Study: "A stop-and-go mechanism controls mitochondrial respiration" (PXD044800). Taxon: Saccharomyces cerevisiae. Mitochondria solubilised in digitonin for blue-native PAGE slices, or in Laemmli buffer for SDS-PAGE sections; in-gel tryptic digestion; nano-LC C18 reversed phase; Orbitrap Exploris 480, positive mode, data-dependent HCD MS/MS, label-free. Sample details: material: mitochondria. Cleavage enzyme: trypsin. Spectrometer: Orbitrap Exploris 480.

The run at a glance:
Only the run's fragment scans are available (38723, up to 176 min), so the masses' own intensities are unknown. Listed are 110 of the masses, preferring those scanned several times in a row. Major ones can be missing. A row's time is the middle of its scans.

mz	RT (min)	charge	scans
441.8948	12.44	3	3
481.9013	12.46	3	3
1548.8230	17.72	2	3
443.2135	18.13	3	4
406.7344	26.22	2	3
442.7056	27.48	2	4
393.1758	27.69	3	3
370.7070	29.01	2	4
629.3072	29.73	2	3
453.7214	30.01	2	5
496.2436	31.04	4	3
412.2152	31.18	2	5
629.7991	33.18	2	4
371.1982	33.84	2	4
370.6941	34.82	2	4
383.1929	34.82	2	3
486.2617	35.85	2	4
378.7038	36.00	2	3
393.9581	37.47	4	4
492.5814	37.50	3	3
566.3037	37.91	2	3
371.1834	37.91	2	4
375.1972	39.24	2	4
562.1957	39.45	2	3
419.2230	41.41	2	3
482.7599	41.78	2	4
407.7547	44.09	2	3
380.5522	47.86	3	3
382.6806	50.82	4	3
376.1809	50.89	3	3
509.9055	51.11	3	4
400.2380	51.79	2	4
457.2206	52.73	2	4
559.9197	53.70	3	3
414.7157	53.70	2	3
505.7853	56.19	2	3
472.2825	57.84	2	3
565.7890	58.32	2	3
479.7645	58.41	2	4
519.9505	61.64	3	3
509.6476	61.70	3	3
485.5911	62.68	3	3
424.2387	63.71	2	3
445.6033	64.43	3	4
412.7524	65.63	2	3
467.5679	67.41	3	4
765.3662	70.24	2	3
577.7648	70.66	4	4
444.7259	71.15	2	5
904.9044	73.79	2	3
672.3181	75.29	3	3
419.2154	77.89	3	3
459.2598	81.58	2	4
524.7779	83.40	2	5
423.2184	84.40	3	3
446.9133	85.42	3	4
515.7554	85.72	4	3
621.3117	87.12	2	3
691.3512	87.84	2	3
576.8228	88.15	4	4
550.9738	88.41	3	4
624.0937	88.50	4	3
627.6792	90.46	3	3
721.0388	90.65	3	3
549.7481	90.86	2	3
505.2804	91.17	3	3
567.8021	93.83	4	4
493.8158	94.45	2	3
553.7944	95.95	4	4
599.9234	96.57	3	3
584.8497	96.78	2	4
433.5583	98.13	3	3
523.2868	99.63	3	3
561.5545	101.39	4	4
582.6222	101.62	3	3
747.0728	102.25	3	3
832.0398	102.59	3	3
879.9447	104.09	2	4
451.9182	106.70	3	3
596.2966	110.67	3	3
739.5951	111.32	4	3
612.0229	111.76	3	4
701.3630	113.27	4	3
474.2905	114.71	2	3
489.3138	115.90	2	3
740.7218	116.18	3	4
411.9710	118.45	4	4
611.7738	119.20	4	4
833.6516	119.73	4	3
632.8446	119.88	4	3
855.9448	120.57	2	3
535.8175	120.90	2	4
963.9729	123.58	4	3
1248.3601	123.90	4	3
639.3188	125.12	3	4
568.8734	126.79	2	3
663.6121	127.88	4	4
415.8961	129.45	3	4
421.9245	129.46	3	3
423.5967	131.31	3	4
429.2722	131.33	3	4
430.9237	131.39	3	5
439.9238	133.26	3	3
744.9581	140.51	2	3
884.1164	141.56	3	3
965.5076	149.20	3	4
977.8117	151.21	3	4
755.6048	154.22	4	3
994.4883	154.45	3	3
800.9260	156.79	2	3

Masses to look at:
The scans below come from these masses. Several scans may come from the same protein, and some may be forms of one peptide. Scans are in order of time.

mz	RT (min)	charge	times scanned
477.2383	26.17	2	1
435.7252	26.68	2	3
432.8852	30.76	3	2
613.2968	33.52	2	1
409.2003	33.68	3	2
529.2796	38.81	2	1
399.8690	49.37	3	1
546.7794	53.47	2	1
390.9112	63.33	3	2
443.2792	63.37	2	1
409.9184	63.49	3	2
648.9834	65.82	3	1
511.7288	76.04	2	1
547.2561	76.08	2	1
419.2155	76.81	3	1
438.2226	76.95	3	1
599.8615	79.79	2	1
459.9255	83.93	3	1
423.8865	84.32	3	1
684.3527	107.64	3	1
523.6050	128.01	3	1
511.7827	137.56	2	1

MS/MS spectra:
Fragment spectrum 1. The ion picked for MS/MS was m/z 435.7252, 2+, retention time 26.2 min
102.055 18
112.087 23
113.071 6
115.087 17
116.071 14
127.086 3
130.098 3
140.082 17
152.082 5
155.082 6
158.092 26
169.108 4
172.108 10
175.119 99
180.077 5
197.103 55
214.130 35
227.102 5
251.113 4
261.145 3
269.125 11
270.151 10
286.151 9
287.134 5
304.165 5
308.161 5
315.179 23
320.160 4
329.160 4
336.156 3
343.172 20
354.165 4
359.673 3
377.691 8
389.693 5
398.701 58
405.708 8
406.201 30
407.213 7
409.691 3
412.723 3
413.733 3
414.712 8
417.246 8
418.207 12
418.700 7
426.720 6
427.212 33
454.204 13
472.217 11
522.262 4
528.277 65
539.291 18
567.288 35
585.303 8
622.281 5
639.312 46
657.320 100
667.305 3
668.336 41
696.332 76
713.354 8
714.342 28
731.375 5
Peptide call: RHHPGE[Dehydrated]R 85%
From: Lysophospholipid acyltransferase (ALE1, Q08548)
Ion assignments:
102.055 18 ?
112.087 23 immonium R-NH3
113.071 6 ?
115.087 17 ?
116.071 14 ?
127.086 3 ?
130.098 3 ?
140.082 17 ?
152.082 5 ?
155.082 6 ?
158.092 26 y1-NH3
169.108 4 ?
172.108 10 ?
175.119 99 y1
180.077 5 ?
197.103 55 ?
214.130 35 ?
227.102 5 ?
251.113 4 ?
261.145 3 ?
269.125 11 y2-NH3
270.151 10 ?
286.151 9 y2
287.134 5 ?
304.165 5 ?
308.161 5 ?
315.179 23 ?
320.160 4 ?
329.160 4 ?
336.156 3 ?
343.172 20 y3
354.165 4 ?
359.673 3 ?
377.691 8 ?
389.693 5 ?
398.701 58 ?
405.708 8 ?
406.201 30 ?
407.213 7 ?
409.691 3 ?
412.723 3 ?
413.733 3 ?
414.712 8 ?
417.246 8 ?
418.207 12 ?
418.700 7 ?
426.720 6 precursor-H2O^2+
427.212 33 precursor-NH3^2+
454.204 13 ?
472.217 11 ?
522.262 4 ?
528.277 65 b4
539.291 18 ?
567.288 35 b5-H2O
585.303 8 b5
622.281 5 ?
639.312 46 ?
657.320 100 ?
667.305 3 ?
668.336 41 a6
696.332 76 b6
713.354 8 ?
714.342 28 y6
731.375 5 ?

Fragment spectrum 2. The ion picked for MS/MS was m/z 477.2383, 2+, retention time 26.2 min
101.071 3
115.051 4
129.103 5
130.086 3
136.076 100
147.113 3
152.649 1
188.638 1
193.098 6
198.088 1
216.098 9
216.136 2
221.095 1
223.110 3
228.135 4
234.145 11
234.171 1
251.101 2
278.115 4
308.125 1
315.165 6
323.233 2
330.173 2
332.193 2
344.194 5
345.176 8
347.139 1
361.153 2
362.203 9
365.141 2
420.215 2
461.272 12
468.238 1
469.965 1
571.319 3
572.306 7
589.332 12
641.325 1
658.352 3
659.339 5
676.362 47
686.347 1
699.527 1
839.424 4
Peptide call: GGYSQVQSK 99%
From: Cytochrome c oxidase subunit 5A, mitochondrial (COX5A, P00424) (or a close relative)
Ion assignments:
101.071 3 immonium Q
115.051 4 b2
129.103 5 y1-H2O
130.086 3 y1-NH3
136.076 100 immonium Y
147.113 3 y1
152.649 1 ?
188.638 1 ?
193.098 6 ?
198.088 1 int. SQ-H2O
216.098 9 int. SQ
216.136 2 y2-H2O
221.095 1 ?
223.110 3 int. YS-CO
228.135 4 int. QV
234.145 11 y2
234.171 1 ?
251.101 2 int. YS
278.115 4 b3
308.125 1 int. GYS
315.165 6 int. SQV
323.233 2 ?
330.173 2 y6-NH3^2+
332.193 2 ?
344.194 5 y3-H2O
345.176 8 y3-NH3
347.139 1 b4-H2O
361.153 2 ?
362.203 9 y3
365.141 2 b4
420.215 2 y7^2+
461.272 12 y4
468.238 1 precursor-H2O^2+
469.965 1 ?
571.319 3 y5-H2O
572.306 7 y5-NH3
589.332 12 y5
641.325 1 ?
658.352 3 y6-H2O
659.339 5 y6-NH3
676.362 47 y6
686.347 1 ?
699.527 1 ?
839.424 4 y7

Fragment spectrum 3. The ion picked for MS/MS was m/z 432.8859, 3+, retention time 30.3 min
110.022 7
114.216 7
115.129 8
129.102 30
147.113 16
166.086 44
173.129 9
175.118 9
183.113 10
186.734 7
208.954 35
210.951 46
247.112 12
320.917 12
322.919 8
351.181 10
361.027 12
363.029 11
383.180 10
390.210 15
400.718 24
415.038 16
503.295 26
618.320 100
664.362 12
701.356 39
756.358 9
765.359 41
Peptide call: none found

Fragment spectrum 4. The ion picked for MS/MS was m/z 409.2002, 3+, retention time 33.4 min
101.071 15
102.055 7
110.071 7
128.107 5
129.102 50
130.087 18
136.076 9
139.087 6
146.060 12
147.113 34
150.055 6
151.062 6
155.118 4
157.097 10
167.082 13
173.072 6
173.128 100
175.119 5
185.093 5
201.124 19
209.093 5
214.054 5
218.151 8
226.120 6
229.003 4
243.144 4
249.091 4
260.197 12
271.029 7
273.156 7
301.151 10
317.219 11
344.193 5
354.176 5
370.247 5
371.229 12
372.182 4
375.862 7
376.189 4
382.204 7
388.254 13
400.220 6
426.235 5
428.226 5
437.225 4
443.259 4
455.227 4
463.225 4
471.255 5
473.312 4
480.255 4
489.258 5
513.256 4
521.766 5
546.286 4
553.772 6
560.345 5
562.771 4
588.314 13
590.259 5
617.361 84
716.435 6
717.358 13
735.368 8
Peptide call: TM[Oxidation]NKEW[Dioxidation]QLK 90%
From: Cytochrome c oxidase subunit 5A, mitochondrial (COX5A, P00424)
Ion assignments:
101.071 15 immonium Q
102.055 7 immonium E
110.071 7 ?
128.107 5 ?
129.102 50 y1-H2O
130.087 18 y1-NH3
136.076 9 ?
139.087 6 ?
146.060 12 ?
147.113 34 y1
150.055 6 ?
151.062 6 ?
155.118 4 ?
157.097 10 ?
167.082 13 ?
173.072 6 ?
173.128 100 ?
175.119 5 ?
185.093 5 b2-CH4SO
201.124 19 ?
209.093 5 ?
214.054 5 ?
218.151 8 ?
226.120 6 ?
229.003 4 ?
243.144 4 ?
249.091 4 b2
260.197 12 y2
271.029 7 ?
273.156 7 ?
301.151 10 ?
317.219 11 ?
344.193 5 ?
354.176 5 ?
370.247 5 y3-H2O
371.229 12 y3-NH3
372.182 4 ?
375.862 7 ?
376.189 4 ?
382.204 7 ?
388.254 13 y3
400.220 6 ?
426.235 5 ?
428.226 5 ?
437.225 4 ?
443.259 4 ?
455.227 4 ?
463.225 4 ?
471.255 5 ?
473.312 4 ?
480.255 4 y7-H2O^2+
489.258 5 y7^2+
513.256 4 ?
521.766 5 ?
546.286 4 ?
553.772 6 y8-H2O^2+
560.345 5 ?
562.771 4 y8^2+
588.314 13 y4-H2O
590.259 5 ?
617.361 84 ?
716.435 6 ?
717.358 13 y5-H2O
735.368 8 y5

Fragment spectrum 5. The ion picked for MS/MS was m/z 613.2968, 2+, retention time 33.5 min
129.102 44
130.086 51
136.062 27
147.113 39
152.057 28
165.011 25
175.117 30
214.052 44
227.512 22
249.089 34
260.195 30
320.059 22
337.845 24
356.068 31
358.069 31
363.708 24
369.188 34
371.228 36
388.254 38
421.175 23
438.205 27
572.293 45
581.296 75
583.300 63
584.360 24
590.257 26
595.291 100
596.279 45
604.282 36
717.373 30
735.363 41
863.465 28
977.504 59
The same neutral mass as scan 4, in a different charge state and at about the same time. Shared peaks include that scan's b2, y1, y2, y3 and y5.
Peptide call: TM[Oxidation]NKEW[Dioxidation]QLK 85%
From: Cytochrome c oxidase subunit 5A, mitochondrial (COX5A, P00424)
Ion assignments:
129.102 44 y1-H2O
130.086 51 y1-NH3
136.062 27 ?
147.113 39 y1
152.057 28 ?
165.011 25 ?
175.117 30 ?
214.052 44 ?
227.512 22 ?
249.089 34 b2
260.195 30 y2
320.059 22 ?
337.845 24 ?
356.068 31 ?
358.069 31 ?
363.708 24 ?
369.188 34 ?
371.228 36 y3-NH3
388.254 38 y3
421.175 23 ?
438.205 27 ?
572.293 45 ?
581.296 75 precursor-CH4SO^2+
583.300 63 ?
584.360 24 ?
590.257 26 int. NKEW[Dioxidation]
595.291 100 ?
596.279 45 ?
604.282 36 precursor-H2O^2+
717.373 30 ?
735.363 41 y5
863.465 28 y6
977.504 59 y7

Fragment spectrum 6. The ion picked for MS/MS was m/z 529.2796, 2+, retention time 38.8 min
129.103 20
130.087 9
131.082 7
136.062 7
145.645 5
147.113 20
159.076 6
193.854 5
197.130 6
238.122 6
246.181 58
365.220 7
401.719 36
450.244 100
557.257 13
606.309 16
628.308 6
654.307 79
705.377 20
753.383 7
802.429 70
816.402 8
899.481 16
Peptide call: ASPPVASSDVK 99%
From: Endoplasmic reticulum transmembrane protein 3 (YET3, Q07451)
Ion assignments:
129.103 20 y1-H2O
130.087 9 y1-NH3
131.082 7 a2
136.062 7 ?
145.645 5 ?
147.113 20 y1
159.076 6 b2
193.854 5 ?
197.130 6 int. PV
238.122 6 b3-H2O
246.181 58 y2
365.220 7 int. PPVA
401.719 36 y8^2+
450.244 100 y9^2+
557.257 13 int. PVASSD
606.309 16 y6
628.308 6 ?
654.307 79 ?
705.377 20 y7
753.383 7 ?
802.429 70 y8
816.402 8 ?
899.481 16 y9

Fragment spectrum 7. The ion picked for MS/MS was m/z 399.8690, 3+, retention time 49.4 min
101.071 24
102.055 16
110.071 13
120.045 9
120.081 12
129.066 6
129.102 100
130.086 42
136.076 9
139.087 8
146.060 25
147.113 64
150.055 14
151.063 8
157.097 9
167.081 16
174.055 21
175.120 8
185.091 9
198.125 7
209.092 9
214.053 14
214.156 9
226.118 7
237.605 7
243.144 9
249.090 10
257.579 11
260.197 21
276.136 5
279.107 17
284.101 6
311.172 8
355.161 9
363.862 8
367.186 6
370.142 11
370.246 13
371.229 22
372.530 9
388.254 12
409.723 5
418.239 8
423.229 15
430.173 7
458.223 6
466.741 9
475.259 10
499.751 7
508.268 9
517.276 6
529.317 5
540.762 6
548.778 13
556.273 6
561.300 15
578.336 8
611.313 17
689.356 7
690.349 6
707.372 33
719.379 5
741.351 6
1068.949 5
Against scan 4, the neutral mass is about 27.99 Da lighter. Recurring here: that scan's b2, y1, y2 and y3. Shifted by that mass, divided by the ion's charge: scan 4's y5 to 707.372, y7^2+ to 475.259, y8^2+ to 548.778.
Peptide call: TM[Oxidation]NKEW[Trp->Kynurenin]QLK 90%
From: Cytochrome c oxidase subunit 5A, mitochondrial (COX5A, P00424)
Ion assignments:
101.071 24 immonium Q
102.055 16 immonium E
110.071 13 ?
120.045 9 ?
120.081 12 ?
129.066 6 ?
129.102 100 y1-H2O
130.086 42 y1-NH3
136.076 9 ?
139.087 8 ?
146.060 25 ?
147.113 64 y1
150.055 14 ?
151.063 8 ?
157.097 9 ?
167.081 16 ?
174.055 21 ?
175.120 8 ?
185.091 9 b2-CH4SO
198.125 7 ?
209.092 9 ?
214.053 14 ?
214.156 9 ?
226.118 7 ?
237.605 7 b4-NH3^2+
243.144 9 ?
249.090 10 b2
257.579 11 ?
260.197 21 y2
276.136 5 ?
279.107 17 ?
284.101 6 ?
311.172 8 ?
355.161 9 ?
363.862 8 ?
367.186 6 ?
370.142 11 ?
370.246 13 y3-H2O
371.229 22 y3-NH3
372.530 9 ?
388.254 12 y3
409.723 5 y6-NH3^2+
418.239 8 y6^2+
423.229 15 ?
430.173 7 ?
458.223 6 ?
466.741 9 y7-NH3^2+
475.259 10 y7^2+
499.751 7 ?
508.268 9 ?
517.276 6 ?
529.317 5 ?
540.762 6 ?
548.778 13 y8^2+
556.273 6 b5-CH4SO
561.300 15 y4-NH3
578.336 8 y4
611.313 17 ?
689.356 7 y5-H2O
690.349 6 y5-NH3
707.372 33 y5
719.379 5 ?
741.351 6 ?
1068.949 5 ?

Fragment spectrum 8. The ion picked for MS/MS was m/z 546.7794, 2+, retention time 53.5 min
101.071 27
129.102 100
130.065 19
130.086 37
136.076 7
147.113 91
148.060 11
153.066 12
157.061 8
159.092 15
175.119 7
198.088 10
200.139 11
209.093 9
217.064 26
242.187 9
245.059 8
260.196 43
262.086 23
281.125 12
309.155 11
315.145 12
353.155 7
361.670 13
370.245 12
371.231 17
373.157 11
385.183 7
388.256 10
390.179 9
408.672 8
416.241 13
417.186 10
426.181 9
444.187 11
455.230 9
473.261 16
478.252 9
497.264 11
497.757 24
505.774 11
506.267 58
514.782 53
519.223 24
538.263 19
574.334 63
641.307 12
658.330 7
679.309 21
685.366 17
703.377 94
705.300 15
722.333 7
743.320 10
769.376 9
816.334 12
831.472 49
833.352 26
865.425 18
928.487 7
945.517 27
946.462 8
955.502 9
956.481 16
Against scan 7, the neutral mass is about 105.04 Da lighter. Recurring here: that scan's y1, y2 and y3.
Peptide call: M[Oxidation]NKEWQLK 99%
From: Cytochrome c oxidase subunit 5A, mitochondrial (COX5A, P00424)
Ion assignments:
101.071 27 immonium Q
129.102 100 y1-H2O
130.065 19 ?
130.086 37 y1-NH3
136.076 7 ?
147.113 91 y1
148.060 11 ?
153.066 12 ?
157.061 8 ?
159.092 15 immonium W
175.119 7 ?
198.088 10 b2-CH4SO
200.139 11 ?
209.093 9 ?
217.064 26 ?
242.187 9 y2-H2O
245.059 8 b2-NH3
260.196 43 y2
262.086 23 b2
281.125 12 ?
309.155 11 ?
315.145 12 int. WQ
353.155 7 b5^2+
361.670 13 ?
370.245 12 y3-H2O
371.231 17 y3-NH3
373.157 11 b3-NH3
385.183 7 ?
388.256 10 y3
390.179 9 b3
408.672 8 b6-NH3^2+
416.241 13 y6^2+
417.186 10 b6^2+
426.181 9 int. EWQ-H2O
444.187 11 int. EWQ
455.230 9 ?
473.261 16 y7^2+
478.252 9 ?
497.264 11 ?
497.757 24 ?
505.774 11 ?
506.267 58 ?
514.782 53 precursor-CH4SO^2+
519.223 24 b4
538.263 19 precursor-NH3^2+
574.334 63 y4
641.307 12 b5-CH4SO
658.330 7 ?
679.309 21 ?
685.366 17 y5-H2O
703.377 94 y5
705.300 15 b5
722.333 7 ?
743.320 10 ?
769.376 9 ?
816.334 12 b6-NH3
831.472 49 y6
833.352 26 b6
865.425 18 ?
928.487 7 y7-NH3
945.517 27 y7
946.462 8 ?
955.502 9 ?
956.481 16 ?

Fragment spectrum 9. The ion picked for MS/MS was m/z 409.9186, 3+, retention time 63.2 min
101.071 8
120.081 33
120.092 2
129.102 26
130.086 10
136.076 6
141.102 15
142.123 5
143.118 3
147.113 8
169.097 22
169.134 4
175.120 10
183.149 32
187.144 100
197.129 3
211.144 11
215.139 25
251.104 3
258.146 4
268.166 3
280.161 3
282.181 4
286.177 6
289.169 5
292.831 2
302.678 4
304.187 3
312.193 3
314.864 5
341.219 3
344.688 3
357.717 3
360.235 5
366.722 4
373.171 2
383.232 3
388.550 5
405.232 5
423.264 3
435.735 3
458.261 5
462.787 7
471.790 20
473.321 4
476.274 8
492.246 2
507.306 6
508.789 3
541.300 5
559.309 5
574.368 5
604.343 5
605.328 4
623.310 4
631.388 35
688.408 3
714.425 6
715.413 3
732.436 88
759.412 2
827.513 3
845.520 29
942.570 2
Peptide call: TIAPITGTIK[Carbamidomethyl]R 90%
From: Cytochrome c oxidase subunit 9, mitochondrial (COX9, P07255)
Ion assignments:
101.071 8 ?
120.081 33 ?
120.092 2 ?
129.102 26 ?
130.086 10 ?
136.076 6 ?
141.102 15 int. AP-CO
142.123 5 ?
143.118 3 ?
147.113 8 ?
169.097 22 int. AP
169.134 4 ?
175.120 10 y1
183.149 32 int. PI-CO
187.144 100 a2
197.129 3 b2-H2O
211.144 11 int. PI
215.139 25 b2
251.104 3 ?
258.146 4 ?
268.166 3 b3-H2O
280.161 3 ?
282.181 4 int. IAP
286.177 6 b3
289.169 5 ?
292.831 2 ?
302.678 4 ?
304.187 3 ?
312.193 3 int. PIT
314.864 5 y8^3+
341.219 3 ?
344.688 3 ?
357.717 3 y6-H2O^2+
360.235 5 y2
366.722 4 y6^2+
373.171 2 ?
383.232 3 b4
388.550 5 ?
405.232 5 ?
423.264 3 y7^2+
435.735 3 ?
458.261 5 ?
462.787 7 y8-H2O^2+
471.790 20 y8^2+
473.321 4 y3
476.274 8 ?
492.246 2 ?
507.306 6 y9^2+
508.789 3 ?
541.300 5 ?
559.309 5 ?
574.368 5 y4
604.343 5 ?
605.328 4 ?
623.310 4 ?
631.388 35 y5
688.408 3 ?
714.425 6 y6-H2O
715.413 3 y6-NH3
732.436 88 y6
759.412 2 ?
827.513 3 y7-H2O
845.520 29 y7
942.570 2 y8

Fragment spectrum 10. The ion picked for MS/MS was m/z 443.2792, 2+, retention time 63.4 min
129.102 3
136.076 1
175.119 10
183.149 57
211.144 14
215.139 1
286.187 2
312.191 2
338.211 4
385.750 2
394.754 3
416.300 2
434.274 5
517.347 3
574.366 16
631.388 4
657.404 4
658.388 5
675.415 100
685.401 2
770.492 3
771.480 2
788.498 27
Peptide call: PITGTIKR 99%
From: Cytochrome c oxidase subunit 9, mitochondrial (COX9, P07255)
Ion assignments:
129.102 3 ?
136.076 1 ?
175.119 10 y1
183.149 57 a2
211.144 14 b2
215.139 1 int. IT
286.187 2 y2-NH3
312.191 2 b3
338.211 4 y6^2+
385.750 2 y7-H2O^2+
394.754 3 y7^2+
416.300 2 y3
434.274 5 precursor-H2O^2+
517.347 3 y4
574.366 16 y5
631.388 4 ?
657.404 4 y6-H2O
658.388 5 y6-NH3
675.415 100 y6
685.401 2 ?
770.492 3 y7-H2O
771.480 2 ?
788.498 27 y7

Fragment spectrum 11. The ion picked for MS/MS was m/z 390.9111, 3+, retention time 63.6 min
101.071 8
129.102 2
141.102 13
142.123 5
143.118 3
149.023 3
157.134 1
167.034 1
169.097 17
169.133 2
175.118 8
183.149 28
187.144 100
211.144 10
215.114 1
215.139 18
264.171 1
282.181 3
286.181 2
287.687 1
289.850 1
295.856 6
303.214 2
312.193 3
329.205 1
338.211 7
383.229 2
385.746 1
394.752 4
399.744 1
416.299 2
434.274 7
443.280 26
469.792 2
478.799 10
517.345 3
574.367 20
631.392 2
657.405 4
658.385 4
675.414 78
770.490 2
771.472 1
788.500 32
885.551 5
Compared with scan 9, the neutral mass is about 57.02 Da lighter. Recurring here: that scan's b2, b4 and y1. Shifted by that mass: scan 9's y2 to 303.214, y3 to 416.299, y4 to 517.345, y5 to 574.367, y6 to 675.414.
Peptide call: TIAPITGTIKR 99%
From: Cytochrome c oxidase subunit 9, mitochondrial (COX9, P07255)
Ion assignments:
101.071 8 ?
129.102 2 ?
141.102 13 int. AP-CO
142.123 5 ?
143.118 3 ?
149.023 3 ?
157.134 1 ?
167.034 1 ?
169.097 17 int. AP
169.133 2 ?
175.118 8 y1
183.149 28 int. PI-CO
187.144 100 a2
211.144 10 int. PI
215.114 1 ?
215.139 18 b2
264.171 1 ?
282.181 3 int. IAP
286.181 2 ?
287.687 1 y5^2+
289.850 1 ?
295.856 6 y8^3+
303.214 2 y2
312.193 3 int. PIT
329.205 1 y6-H2O^2+
338.211 7 y6^2+
383.229 2 b4
385.746 1 y7-H2O^2+
394.752 4 y7^2+
399.744 1 ?
416.299 2 y3
434.274 7 y8-H2O^2+
443.280 26 y8^2+
469.792 2 y9-H2O^2+
478.799 10 y9^2+
517.345 3 y4
574.367 20 y5
631.392 2 ?
657.405 4 y6-H2O
658.385 4 y6-NH3
675.414 78 y6
770.490 2 y7-H2O
771.472 1 y7-NH3
788.500 32 y7
885.551 5 y8

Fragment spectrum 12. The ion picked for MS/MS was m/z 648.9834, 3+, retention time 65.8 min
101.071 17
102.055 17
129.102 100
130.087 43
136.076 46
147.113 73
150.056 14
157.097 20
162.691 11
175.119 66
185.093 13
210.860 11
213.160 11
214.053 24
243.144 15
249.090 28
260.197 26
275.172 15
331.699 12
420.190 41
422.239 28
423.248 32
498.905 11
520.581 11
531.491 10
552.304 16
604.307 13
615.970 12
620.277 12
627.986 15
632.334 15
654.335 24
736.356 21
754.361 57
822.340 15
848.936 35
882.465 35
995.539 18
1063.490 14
Relative to scan 5, this peptide measures about 719.35 Da heavier. Recurring here: that scan's b2, y1 and y2.
Peptide call: TM[Oxidation]NKEW[Oxidation]QLKSDEYLK 90%
From: Cytochrome c oxidase subunit 5A, mitochondrial (COX5A, P00424)
Ion assignments:
101.071 17 immonium Q
102.055 17 immonium E
129.102 100 y1-H2O
130.087 43 y1-NH3
136.076 46 immonium Y
147.113 73 y1
150.056 14 ?
157.097 20 ?
162.691 11 ?
175.119 66 ?
185.093 13 b2-CH4SO
210.860 11 ?
213.160 11 ?
214.053 24 ?
243.144 15 int. NK
249.090 28 b2
260.197 26 y2
275.172 15 ?
331.699 12 ?
420.190 41 ?
422.239 28 ?
423.248 32 ?
498.905 11 ?
520.581 11 ?
531.491 10 ?
552.304 16 y4
604.307 13 ?
615.970 12 ?
620.277 12 b5
627.986 15 ?
632.334 15 ?
654.335 24 y10-H2O^2+
736.356 21 y6-H2O
754.361 57 y6
822.340 15 b6
848.936 35 y13^2+
882.465 35 y7
995.539 18 y8
1063.490 14 b8

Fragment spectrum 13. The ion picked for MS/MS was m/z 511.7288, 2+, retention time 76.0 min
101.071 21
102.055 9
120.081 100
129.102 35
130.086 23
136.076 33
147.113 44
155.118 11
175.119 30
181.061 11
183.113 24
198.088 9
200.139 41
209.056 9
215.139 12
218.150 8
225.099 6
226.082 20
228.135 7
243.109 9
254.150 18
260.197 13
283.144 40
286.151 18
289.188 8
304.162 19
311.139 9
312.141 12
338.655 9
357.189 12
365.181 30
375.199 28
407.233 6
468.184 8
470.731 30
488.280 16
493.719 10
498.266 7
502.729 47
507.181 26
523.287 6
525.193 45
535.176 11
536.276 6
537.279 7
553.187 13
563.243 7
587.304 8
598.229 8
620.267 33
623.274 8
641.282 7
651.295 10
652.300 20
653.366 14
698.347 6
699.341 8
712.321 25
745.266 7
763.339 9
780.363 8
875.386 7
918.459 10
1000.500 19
Peptide call: FYAELAER + an aluminium ion in place of three protons (+23.958 Da) (site open) 90%
From: Cytochrome c oxidase subunit 9, mitochondrial (COX9, P07255)
Ion assignments:
101.071 21 ?
102.055 9 immonium E
120.081 100 immonium F
129.102 35 ?
130.086 23 ?
136.076 33 immonium Y
147.113 44 ?
155.118 11 ?
175.119 30 y1
181.061 11 ?
183.113 24 ?
198.088 9 ?
200.139 41 ?
209.056 9 ?
215.139 12 ?
218.150 8 ?
225.099 6 ?
226.082 20 ?
228.135 7 ?
243.109 9 ?
254.150 18 ?
260.197 13 ?
283.144 40 a2
286.151 18 y2-H2O
289.188 8 ?
304.162 19 y2
311.139 9 b2
312.141 12 y5-H2O^2+
338.655 9 ?
357.189 12 y3-H2O
365.181 30 ?
375.199 28 y3
407.233 6 ?
468.184 8 ?
470.731 30 ?
488.280 16 y4
493.719 10 ?
498.266 7 ?
502.729 47 precursor-H2O^2+
507.181 26 a4
523.287 6 ?
525.193 45 ?
535.176 11 b4
536.276 6 ?
537.279 7 ?
553.187 13 ?
563.243 7 ?
587.304 8 ?
598.229 8 ?
620.267 33 ?
623.274 8 y5-H2O
641.282 7 y5
651.295 10 ?
652.300 20 ?
653.366 14 ?
698.347 6 ?
699.341 8 ?
712.321 25 y6
745.266 7 ?
763.339 9 ?
780.363 8 ?
875.386 7 y7
918.459 10 ?
1000.500 19 ?

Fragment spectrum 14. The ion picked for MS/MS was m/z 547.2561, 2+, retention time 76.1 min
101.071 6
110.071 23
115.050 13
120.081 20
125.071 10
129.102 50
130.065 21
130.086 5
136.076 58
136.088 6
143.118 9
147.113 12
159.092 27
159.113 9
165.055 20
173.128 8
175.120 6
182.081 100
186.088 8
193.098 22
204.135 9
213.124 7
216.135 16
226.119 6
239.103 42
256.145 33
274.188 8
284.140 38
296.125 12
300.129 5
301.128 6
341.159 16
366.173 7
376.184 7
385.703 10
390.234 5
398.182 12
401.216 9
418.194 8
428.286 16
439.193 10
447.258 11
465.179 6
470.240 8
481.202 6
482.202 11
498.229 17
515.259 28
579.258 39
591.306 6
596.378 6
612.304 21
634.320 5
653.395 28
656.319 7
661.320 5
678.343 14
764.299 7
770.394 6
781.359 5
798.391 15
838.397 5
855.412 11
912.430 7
Peptide call: SKNANPWGGY 98%
From: Cytochrome c oxidase subunit 5A, mitochondrial (COX5A, P00424) (or a close relative)
Ion assignments:
101.071 6 ?
110.071 23 ?
115.050 13 int. GG
120.081 20 ?
125.071 10 ?
129.102 50 ?
130.065 21 ?
130.086 5 ?
136.076 58 immonium Y
136.088 6 ?
143.118 9 ?
147.113 12 ?
159.092 27 immonium W
159.113 9 ?
165.055 20 ?
173.128 8 ?
175.120 6 ?
182.081 100 y1
186.088 8 int. NA
193.098 22 ?
204.135 9 ?
213.124 7 ?
216.135 16 b2
226.119 6 ?
239.103 42 y2
256.145 33 int. PW-CO
274.188 8 ?
284.140 38 int. PW
296.125 12 y3
300.129 5 int. NAN
301.128 6 int. WGG
341.159 16 int. PWG
366.173 7 ?
376.184 7 ?
385.703 10 ?
390.234 5 ?
398.182 12 int. NPW
401.216 9 b4
418.194 8 ?
428.286 16 ?
439.193 10 ?
447.258 11 ?
465.179 6 ?
470.240 8 ?
481.202 6 ?
482.202 11 y4
498.229 17 b5-NH3
515.259 28 b5
579.258 39 y5
591.306 6 ?
596.378 6 ?
612.304 21 ?
634.320 5 ?
653.395 28 ?
656.319 7 ?
661.320 5 ?
678.343 14 ?
764.299 7 ?
770.394 6 a7
781.359 5 b7-NH3
798.391 15 b7
838.397 5 ?
855.412 11 b8
912.430 7 b9

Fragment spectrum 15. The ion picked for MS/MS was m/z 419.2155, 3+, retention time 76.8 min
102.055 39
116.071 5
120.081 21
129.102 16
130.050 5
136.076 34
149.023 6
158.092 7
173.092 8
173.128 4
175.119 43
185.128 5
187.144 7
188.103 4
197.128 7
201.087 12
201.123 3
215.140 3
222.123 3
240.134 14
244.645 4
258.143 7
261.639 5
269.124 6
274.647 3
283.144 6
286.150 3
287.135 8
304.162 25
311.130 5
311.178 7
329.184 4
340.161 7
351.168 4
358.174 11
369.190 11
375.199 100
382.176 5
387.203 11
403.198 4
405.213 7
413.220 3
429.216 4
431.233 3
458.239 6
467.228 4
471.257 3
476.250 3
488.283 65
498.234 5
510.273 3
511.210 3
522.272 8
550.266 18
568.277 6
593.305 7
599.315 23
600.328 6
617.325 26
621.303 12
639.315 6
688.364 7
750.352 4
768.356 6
Relative to scan 13, the neutral mass is about 233.18 Da heavier. The peaks in common include that scan's y1, y2, y3 and y4. Moved by the same mass: that scan's b4 to 768.356 (b6 here).
Peptide call: EKFYAELAER 99%
From: Cytochrome c oxidase subunit 9, mitochondrial (COX9, P07255)
Ion assignments:
102.055 39 a1
116.071 5 ?
120.081 21 immonium F
129.102 16 ?
130.050 5 ?
136.076 34 immonium Y
149.023 6 ?
158.092 7 y1-NH3
173.092 8 int. AE-CO
173.128 4 ?
175.119 43 y1
185.128 5 int. LA
187.144 7 ?
188.103 4 y3^2+
197.128 7 ?
201.087 12 int. AE
201.123 3 ?
215.140 3 ?
222.123 3 ?
240.134 14 b2-H2O
244.645 4 y4^2+
258.143 7 b2
261.639 5 ?
269.124 6 ?
274.647 3 ?
283.144 6 ?
286.150 3 y2-H2O
287.135 8 y2-NH3
304.162 25 y2
311.130 5 ?
311.178 7 ?
329.184 4 ?
340.161 7 ?
351.168 4 ?
358.174 11 y3-NH3
369.190 11 ?
375.199 100 y3
382.176 5 int. FYA
387.203 11 b3-H2O
403.198 4 ?
405.213 7 b3
413.220 3 ?
429.216 4 ?
431.233 3 ?
458.239 6 ?
467.228 4 ?
471.257 3 y4-NH3
476.250 3 ?
488.283 65 y4
498.234 5 ?
510.273 3 int. KFYA
511.210 3 ?
522.272 8 ?
550.266 18 b4-H2O
568.277 6 b4
593.305 7 ?
599.315 23 y5-H2O
600.328 6 ?
617.325 26 y5
621.303 12 b5-H2O
639.315 6 b5
688.364 7 y6
750.352 4 b6-H2O
768.356 6 b6

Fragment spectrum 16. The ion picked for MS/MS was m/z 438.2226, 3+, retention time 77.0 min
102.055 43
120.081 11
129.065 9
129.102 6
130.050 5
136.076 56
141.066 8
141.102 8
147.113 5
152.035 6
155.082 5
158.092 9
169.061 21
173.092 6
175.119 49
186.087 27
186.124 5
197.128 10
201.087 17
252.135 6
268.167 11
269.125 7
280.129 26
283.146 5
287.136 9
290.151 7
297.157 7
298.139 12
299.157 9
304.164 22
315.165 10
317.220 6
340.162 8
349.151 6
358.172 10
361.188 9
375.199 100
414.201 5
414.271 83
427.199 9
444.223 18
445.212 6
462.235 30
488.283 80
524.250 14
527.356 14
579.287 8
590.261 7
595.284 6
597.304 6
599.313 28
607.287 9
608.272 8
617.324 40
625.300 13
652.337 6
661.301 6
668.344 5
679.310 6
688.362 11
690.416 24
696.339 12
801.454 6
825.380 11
Peptide call: [Carbamidomethyl]-EKFYAELAER 35%; alternatively EK[Carbamidomethyl]FYAELAER 35%; alternatively E[Carbamidomethyl]KFYAELAER 5%
From: Cytochrome c oxidase subunit 9, mitochondrial (COX9, P07255), if the peptide is right
Ion assignments (top candidate):
102.055 43 immonium E
120.081 11 immonium F
129.065 9 ?
129.102 6 ?
130.050 5 ?
136.076 56 immonium Y
141.066 8 ?
141.102 8 ?
147.113 5 ?
152.035 6 ?
155.082 5 ?
158.092 9 y1-NH3
169.061 21 ?
173.092 6 int. AE-CO
175.119 49 y1
186.087 27 ?
186.124 5 ?
197.128 10 ?
201.087 17 int. AE
252.135 6 ?
268.167 11 ?
269.125 7 ?
280.129 26 ?
283.146 5 ?
287.136 9 y2-NH3
290.151 7 ?
297.157 7 b2-H2O
298.139 12 b2-NH3
299.157 9 ?
304.164 22 y2
315.165 10 b2
317.220 6 ?
340.162 8 b5-NH3^2+
349.151 6 ?
358.172 10 y3-NH3
361.188 9 ?
375.199 100 y3
414.201 5 ?
414.271 83 ?
427.199 9 ?
444.223 18 b3-H2O
445.212 6 b3-NH3
462.235 30 b3
488.283 80 y4
524.250 14 ?
527.356 14 ?
579.287 8 ?
590.261 7 ?
595.284 6 ?
597.304 6 a4
599.313 28 y5-H2O
607.287 9 b4-H2O
608.272 8 b4-NH3
617.324 40 y5
625.300 13 b4
652.337 6 ?
661.301 6 ?
668.344 5 a5
679.310 6 b5-NH3
688.362 11 y6
690.416 24 ?
696.339 12 b5
801.454 6 ?
825.380 11 b6

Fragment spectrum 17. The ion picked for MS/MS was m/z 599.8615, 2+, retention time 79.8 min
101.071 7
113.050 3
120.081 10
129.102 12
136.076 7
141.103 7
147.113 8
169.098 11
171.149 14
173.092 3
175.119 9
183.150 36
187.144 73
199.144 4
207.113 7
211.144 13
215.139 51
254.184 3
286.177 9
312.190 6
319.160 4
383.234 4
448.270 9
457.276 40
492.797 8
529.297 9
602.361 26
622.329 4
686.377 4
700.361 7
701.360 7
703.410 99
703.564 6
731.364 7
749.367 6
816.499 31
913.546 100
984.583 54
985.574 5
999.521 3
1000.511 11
Against scan 11, this peptide measures about 28.00 Da heavier. The peaks in common include scan 11's b2 and y1. Shifted by that mass, divided by the ion's charge: scan 11's y5 to 602.361, y6 to 703.410, y7 to 816.499, y8 to 913.546, y8^2+ to 457.276.
Peptide call: TIAPITGTIK[Formyl]R 70%; alternatively TIAPITGT[Formyl]IKR 15%
From: Cytochrome c oxidase subunit 9, mitochondrial (COX9, P07255)
Ion assignments (top candidate):
101.071 7 ?
113.050 3 ?
120.081 10 ?
129.102 12 ?
136.076 7 ?
141.103 7 int. AP-CO
147.113 8 ?
169.098 11 int. AP
171.149 14 ?
173.092 3 ?
175.119 9 y1
183.150 36 int. PI-CO
187.144 73 a2
199.144 4 ?
207.113 7 ?
211.144 13 int. PI
215.139 51 b2
254.184 3 ?
286.177 9 b3
312.190 6 int. PIT
319.160 4 ?
383.234 4 ?
448.270 9 y8-H2O^2+
457.276 40 y8^2+
492.797 8 y9^2+
529.297 9 ?
602.361 26 y5
622.329 4 ?
686.377 4 y6-NH3
700.361 7 ?
701.360 7 ?
703.410 99 y6
703.564 6 ?
731.364 7 ?
749.367 6 ?
816.499 31 y7
913.546 100 y8
984.583 54 y9
985.574 5 ?
999.521 3 ?
1000.511 11 ?

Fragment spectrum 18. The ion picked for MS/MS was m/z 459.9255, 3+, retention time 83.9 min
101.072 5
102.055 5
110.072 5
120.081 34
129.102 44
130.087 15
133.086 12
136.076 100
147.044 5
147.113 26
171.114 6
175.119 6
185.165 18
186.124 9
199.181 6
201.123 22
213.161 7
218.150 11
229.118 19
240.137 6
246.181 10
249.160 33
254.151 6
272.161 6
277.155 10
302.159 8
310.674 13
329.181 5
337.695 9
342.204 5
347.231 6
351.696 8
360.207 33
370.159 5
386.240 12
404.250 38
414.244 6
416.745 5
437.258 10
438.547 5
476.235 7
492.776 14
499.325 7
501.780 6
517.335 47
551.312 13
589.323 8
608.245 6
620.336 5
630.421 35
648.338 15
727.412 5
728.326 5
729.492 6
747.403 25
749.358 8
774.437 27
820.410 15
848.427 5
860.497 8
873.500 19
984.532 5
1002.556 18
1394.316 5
Peptide call: YLVEVGKIEEAK 99%
From: Probable glucose transporter HXT5 (HXT5, P38695) (or a close relative)
Ion assignments:
101.072 5 ?
102.055 5 immonium E
110.072 5 ?
120.081 34 ?
129.102 44 y1-H2O
130.087 15 y1-NH3
133.086 12 ?
136.076 100 immonium Y
147.044 5 ?
147.113 26 y1
171.114 6 ?
175.119 6 ?
185.165 18 ?
186.124 9 ?
199.181 6 ?
201.123 22 y2-NH3
213.161 7 ?
218.150 11 y2
229.118 19 ?
240.137 6 ?
246.181 10 ?
249.160 33 a2
254.151 6 ?
272.161 6 ?
277.155 10 b2
302.159 8 ?
310.674 13 ?
329.181 5 y3-H2O
337.695 9 ?
342.204 5 int. LVE
347.231 6 ?
351.696 8 ?
360.207 33 ?
370.159 5 ?
386.240 12 ?
404.250 38 ?
414.244 6 ?
416.745 5 ?
437.258 10 y8^2+
438.547 5 ?
476.235 7 y4
492.776 14 y9-H2O^2+
499.325 7 ?
501.780 6 y9^2+
517.335 47 ?
551.312 13 y10^2+
589.323 8 y5
608.245 6 ?
620.336 5 ?
630.421 35 ?
648.338 15 ?
727.412 5 ?
728.326 5 ?
729.492 6 ?
747.403 25 ?
749.358 8 ?
774.437 27 y7
820.410 15 ?
848.427 5 ?
860.497 8 ?
873.500 19 y8
984.532 5 y9-H2O
1002.556 18 y9
1394.316 5 ?
Further peaks fit a co-eluting peptide: KKDEFVILGTVK (3+, m/z 459.61): y2 246.181, y3 347.231, y4 404.250, y5 517.335, y6 630.421, b5 648.338, y7 729.492, b6 747.403

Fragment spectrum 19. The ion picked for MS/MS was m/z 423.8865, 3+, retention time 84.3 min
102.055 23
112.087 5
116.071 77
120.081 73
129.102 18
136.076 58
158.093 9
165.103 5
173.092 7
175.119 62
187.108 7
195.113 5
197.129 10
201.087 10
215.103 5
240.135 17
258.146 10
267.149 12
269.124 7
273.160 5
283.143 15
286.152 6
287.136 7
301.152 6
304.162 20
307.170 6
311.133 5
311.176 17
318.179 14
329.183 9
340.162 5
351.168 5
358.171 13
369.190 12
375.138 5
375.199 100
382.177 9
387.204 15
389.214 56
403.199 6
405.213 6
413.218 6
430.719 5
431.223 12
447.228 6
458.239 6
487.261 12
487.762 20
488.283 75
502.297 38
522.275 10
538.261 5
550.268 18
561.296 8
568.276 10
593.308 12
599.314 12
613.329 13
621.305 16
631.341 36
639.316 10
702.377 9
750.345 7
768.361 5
Peptide call: EKFYAELAE[Methyl]R 45%; alternatively EKFYAE[Methyl]LAER 20%
From: Cytochrome c oxidase subunit 9, mitochondrial (COX9, P07255), if the peptide is right
Ion assignments (top candidate):
102.055 23 a1
112.087 5 immonium R-NH3
116.071 77 ?
120.081 73 immonium F
129.102 18 ?
136.076 58 immonium Y
158.093 9 y1-NH3
165.103 5 ?
173.092 7 int. AE-CO
175.119 62 y1
187.108 7 int. AE[Methyl]-CO
195.113 5 y3^2+
197.129 10 ?
201.087 10 int. AE
215.103 5 int. AE[Methyl]
240.135 17 b2-H2O
258.146 10 b2
267.149 12 ?
269.124 7 ?
273.160 5 ?
283.143 15 ?
286.152 6 ?
287.136 7 ?
301.152 6 y2-NH3
304.162 20 ?
307.170 6 y5-H2O^2+
311.133 5 ?
311.176 17 ?
318.179 14 y2
329.183 9 ?
340.162 5 ?
351.168 5 ?
358.171 13 ?
369.190 12 ?
375.138 5 ?
375.199 100 ?
382.177 9 int. FYA
387.204 15 b3-H2O
389.214 56 y3
403.199 6 ?
405.213 6 b3
413.218 6 ?
430.719 5 ?
431.223 12 ?
447.228 6 ?
458.239 6 ?
487.261 12 ?
487.762 20 ?
488.283 75 ?
502.297 38 y4
522.275 10 ?
538.261 5 ?
550.268 18 b4-H2O
561.296 8 ?
568.276 10 b4
593.308 12 ?
599.314 12 ?
613.329 13 y5-H2O
621.305 16 b5-H2O
631.341 36 y5
639.316 10 b5
702.377 9 y6
750.345 7 b6-H2O
768.361 5 b6

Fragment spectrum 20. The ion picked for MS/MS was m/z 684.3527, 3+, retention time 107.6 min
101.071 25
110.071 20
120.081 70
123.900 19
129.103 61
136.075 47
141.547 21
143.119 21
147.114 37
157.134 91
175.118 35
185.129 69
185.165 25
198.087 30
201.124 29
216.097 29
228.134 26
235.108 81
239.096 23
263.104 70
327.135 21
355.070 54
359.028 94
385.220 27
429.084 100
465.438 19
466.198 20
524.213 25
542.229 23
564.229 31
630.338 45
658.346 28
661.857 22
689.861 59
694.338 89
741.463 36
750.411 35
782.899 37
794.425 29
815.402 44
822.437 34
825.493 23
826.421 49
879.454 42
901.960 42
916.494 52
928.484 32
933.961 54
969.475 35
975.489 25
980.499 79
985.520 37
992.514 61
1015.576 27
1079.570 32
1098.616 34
Peptide call: LAGSASWGELVTGKPQM[Oxidation]FR 99%
From: Probable glucose transporter HXT5 (HXT5, P38695)
Ion assignments:
101.071 25 immonium Q
110.071 20 ?
120.081 70 immonium F
123.900 19 ?
129.103 61 ?
136.075 47 ?
141.547 21 ?
143.119 21 ?
147.114 37 ?
157.134 91 a2
175.118 35 y1
185.129 69 b2
185.165 25 ?
198.087 30 int. AGS-H2O
201.124 29 ?
216.097 29 int. AGS
228.134 26 ?
235.108 81 ?
239.096 23 ?
263.104 70 ?
327.135 21 ?
355.070 54 ?
359.028 94 ?
385.220 27 ?
429.084 100 ?
465.438 19 ?
466.198 20 ?
524.213 25 ?
542.229 23 ?
564.229 31 ?
630.338 45 y5-CH4SO
658.346 28 ?
661.857 22 ?
689.861 59 y12^2+
694.338 89 y5
741.463 36 ?
750.411 35 ?
782.899 37 y13^2+
794.425 29 ?
815.402 44 ?
822.437 34 y6
825.493 23 ?
826.421 49 y14^2+
879.454 42 y7
901.960 42 y17-CH4SO^2+
916.494 52 ?
928.484 32 ?
933.961 54 y17^2+
969.475 35 y18^2+
975.489 25 ?
980.499 79 y8
985.520 37 ?
992.514 61 ?
1015.576 27 y9-CH4SO
1079.570 32 y9
1098.616 34 ?

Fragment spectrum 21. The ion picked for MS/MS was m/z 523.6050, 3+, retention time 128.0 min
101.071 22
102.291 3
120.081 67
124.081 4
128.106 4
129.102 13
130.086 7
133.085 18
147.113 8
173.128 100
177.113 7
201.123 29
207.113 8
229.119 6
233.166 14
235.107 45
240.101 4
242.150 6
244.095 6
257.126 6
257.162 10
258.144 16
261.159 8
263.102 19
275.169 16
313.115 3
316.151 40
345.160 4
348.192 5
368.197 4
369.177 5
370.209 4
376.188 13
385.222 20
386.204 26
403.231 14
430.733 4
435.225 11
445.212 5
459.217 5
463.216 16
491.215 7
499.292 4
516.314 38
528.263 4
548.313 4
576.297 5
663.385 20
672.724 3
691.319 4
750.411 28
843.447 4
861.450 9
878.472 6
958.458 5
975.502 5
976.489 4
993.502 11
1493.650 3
Peptide call: not identified

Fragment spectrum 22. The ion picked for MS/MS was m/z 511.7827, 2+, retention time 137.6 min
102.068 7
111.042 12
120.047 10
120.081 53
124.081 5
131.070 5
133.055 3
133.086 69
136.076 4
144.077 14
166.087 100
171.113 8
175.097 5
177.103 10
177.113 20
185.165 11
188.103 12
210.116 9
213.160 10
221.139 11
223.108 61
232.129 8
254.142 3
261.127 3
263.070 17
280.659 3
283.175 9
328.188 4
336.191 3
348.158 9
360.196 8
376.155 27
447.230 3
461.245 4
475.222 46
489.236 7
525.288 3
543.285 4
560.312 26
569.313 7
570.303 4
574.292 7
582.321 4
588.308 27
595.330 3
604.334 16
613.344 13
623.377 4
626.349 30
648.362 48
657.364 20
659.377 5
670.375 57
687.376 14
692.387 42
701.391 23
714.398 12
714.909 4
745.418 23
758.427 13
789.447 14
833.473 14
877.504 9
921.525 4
Peptide call: VIM[Oxidation]DIVLGF 99%
From: Cytochrome c oxidase subunit 9, mitochondrial (COX9, P07255)
Ion assignments:
102.068 7 ?
111.042 12 ?
120.047 10 ?
120.081 53 immonium F
124.081 5 ?
131.070 5 ?
133.055 3 ?
133.086 69 ?
136.076 4 ?
144.077 14 ?
166.087 100 y1
171.113 8 ?
175.097 5 ?
177.103 10 ?
177.113 20 ?
185.165 11 a2
188.103 12 ?
210.116 9 ?
213.160 10 b2
221.139 11 ?
223.108 61 y2
232.129 8 ?
254.142 3 ?
261.127 3 ?
263.070 17 ?
280.659 3 ?
283.175 9 ?
328.188 4 int. DIV
336.191 3 y3
348.158 9 ?
360.196 8 b3
376.155 27 int. IM[Oxidation]D
447.230 3 a4
461.245 4 ?
475.222 46 b4
489.236 7 int. IM[Oxidation]DI
525.288 3 ?
543.285 4 ?
560.312 26 a5
569.313 7 ?
570.303 4 ?
574.292 7 ?
582.321 4 ?
588.308 27 b5
595.330 3 ?
604.334 16 ?
613.344 13 ?
623.377 4 b6-CH4SO
626.349 30 ?
648.362 48 ?
657.364 20 ?
659.377 5 a6
670.375 57 ?
687.376 14 b6
692.387 42 ?
701.391 23 ?
714.398 12 ?
714.909 4 ?
745.418 23 ?
758.427 13 ?
789.447 14 ?
833.473 14 ?
877.504 9 ?
921.525 4 ?

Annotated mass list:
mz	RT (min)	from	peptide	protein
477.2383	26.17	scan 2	GGYSQVQSK	COX5A (or a close relative)
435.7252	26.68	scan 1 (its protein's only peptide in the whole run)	RHHPGE[Dehydrated]R	ALE1 (rests on one peptide)
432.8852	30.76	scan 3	unassigned	-
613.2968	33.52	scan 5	TM[Oxidation]NKEW[Dioxidation]QLK	COX5A
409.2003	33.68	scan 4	TM[Oxidation]NKEW[Dioxidation]QLK	COX5A
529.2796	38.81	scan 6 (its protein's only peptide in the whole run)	ASPPVASSDVK	YET3 (rests on one peptide)
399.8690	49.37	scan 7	TM[Oxidation]NKEW[Trp->Kynurenin]QLK	COX5A
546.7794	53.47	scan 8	M[Oxidation]NKEWQLK	COX5A
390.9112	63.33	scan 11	TIAPITGTIKR	COX9
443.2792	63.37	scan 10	PITGTIKR	COX9
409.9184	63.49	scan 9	TIAPITGTIK[Carbamidomethyl]R	COX9
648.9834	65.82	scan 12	TM[Oxidation]NKEW[Oxidation]QLKSDEYLK	COX5A
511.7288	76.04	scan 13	FYAELAER, carrying an aluminium ion in place of three protons (+23.958 Da) at an undetermined site	COX9
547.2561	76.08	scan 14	SKNANPWGGY	COX5A (or a close relative)
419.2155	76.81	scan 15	EKFYAELAER	COX9
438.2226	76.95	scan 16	[Carbamidomethyl]-EKFYAELAER (only a guess)	COX9, if the peptide is right
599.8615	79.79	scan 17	TIAPITGTIK[Formyl]R (site uncertain)	COX9
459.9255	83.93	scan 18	YLVEVGKIEEAK	HXT5 (or a close relative)
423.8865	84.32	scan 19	EKFYAELAE[Methyl]R (only a guess)	COX9, if the peptide is right
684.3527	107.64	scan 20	LAGSASWGELVTGKPQM[Oxidation]FR	HXT5
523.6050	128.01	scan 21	unassigned	-
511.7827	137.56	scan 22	VIM[Oxidation]DIVLGF	COX9

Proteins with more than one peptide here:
- Scans 2, 4, 5, 7, 8, 12 and 14: 5 peptides of Cytochrome c oxidase subunit 5A, mitochondrial (COX5A, P00424). These scans cover residues 123-153 of its 153 residues. 2 of the peptides could also come from a close relative.
- Scans 9, 10, 11, 13, 15, 17 and 22: 5 peptides of Cytochrome c oxidase subunit 9, mitochondrial (COX9, P07255). These scans cover residues 2-12, 14-22 and 45-54 of its 59 residues. Scans 16 and 19 may belong here too.
- Scans 18 and 20: 2 peptides of Probable glucose transporter HXT5 (HXT5, P38695). These scans cover residues 283-294 and 326-344 of its 592 residues. 1 of the peptides could also come from a close relative.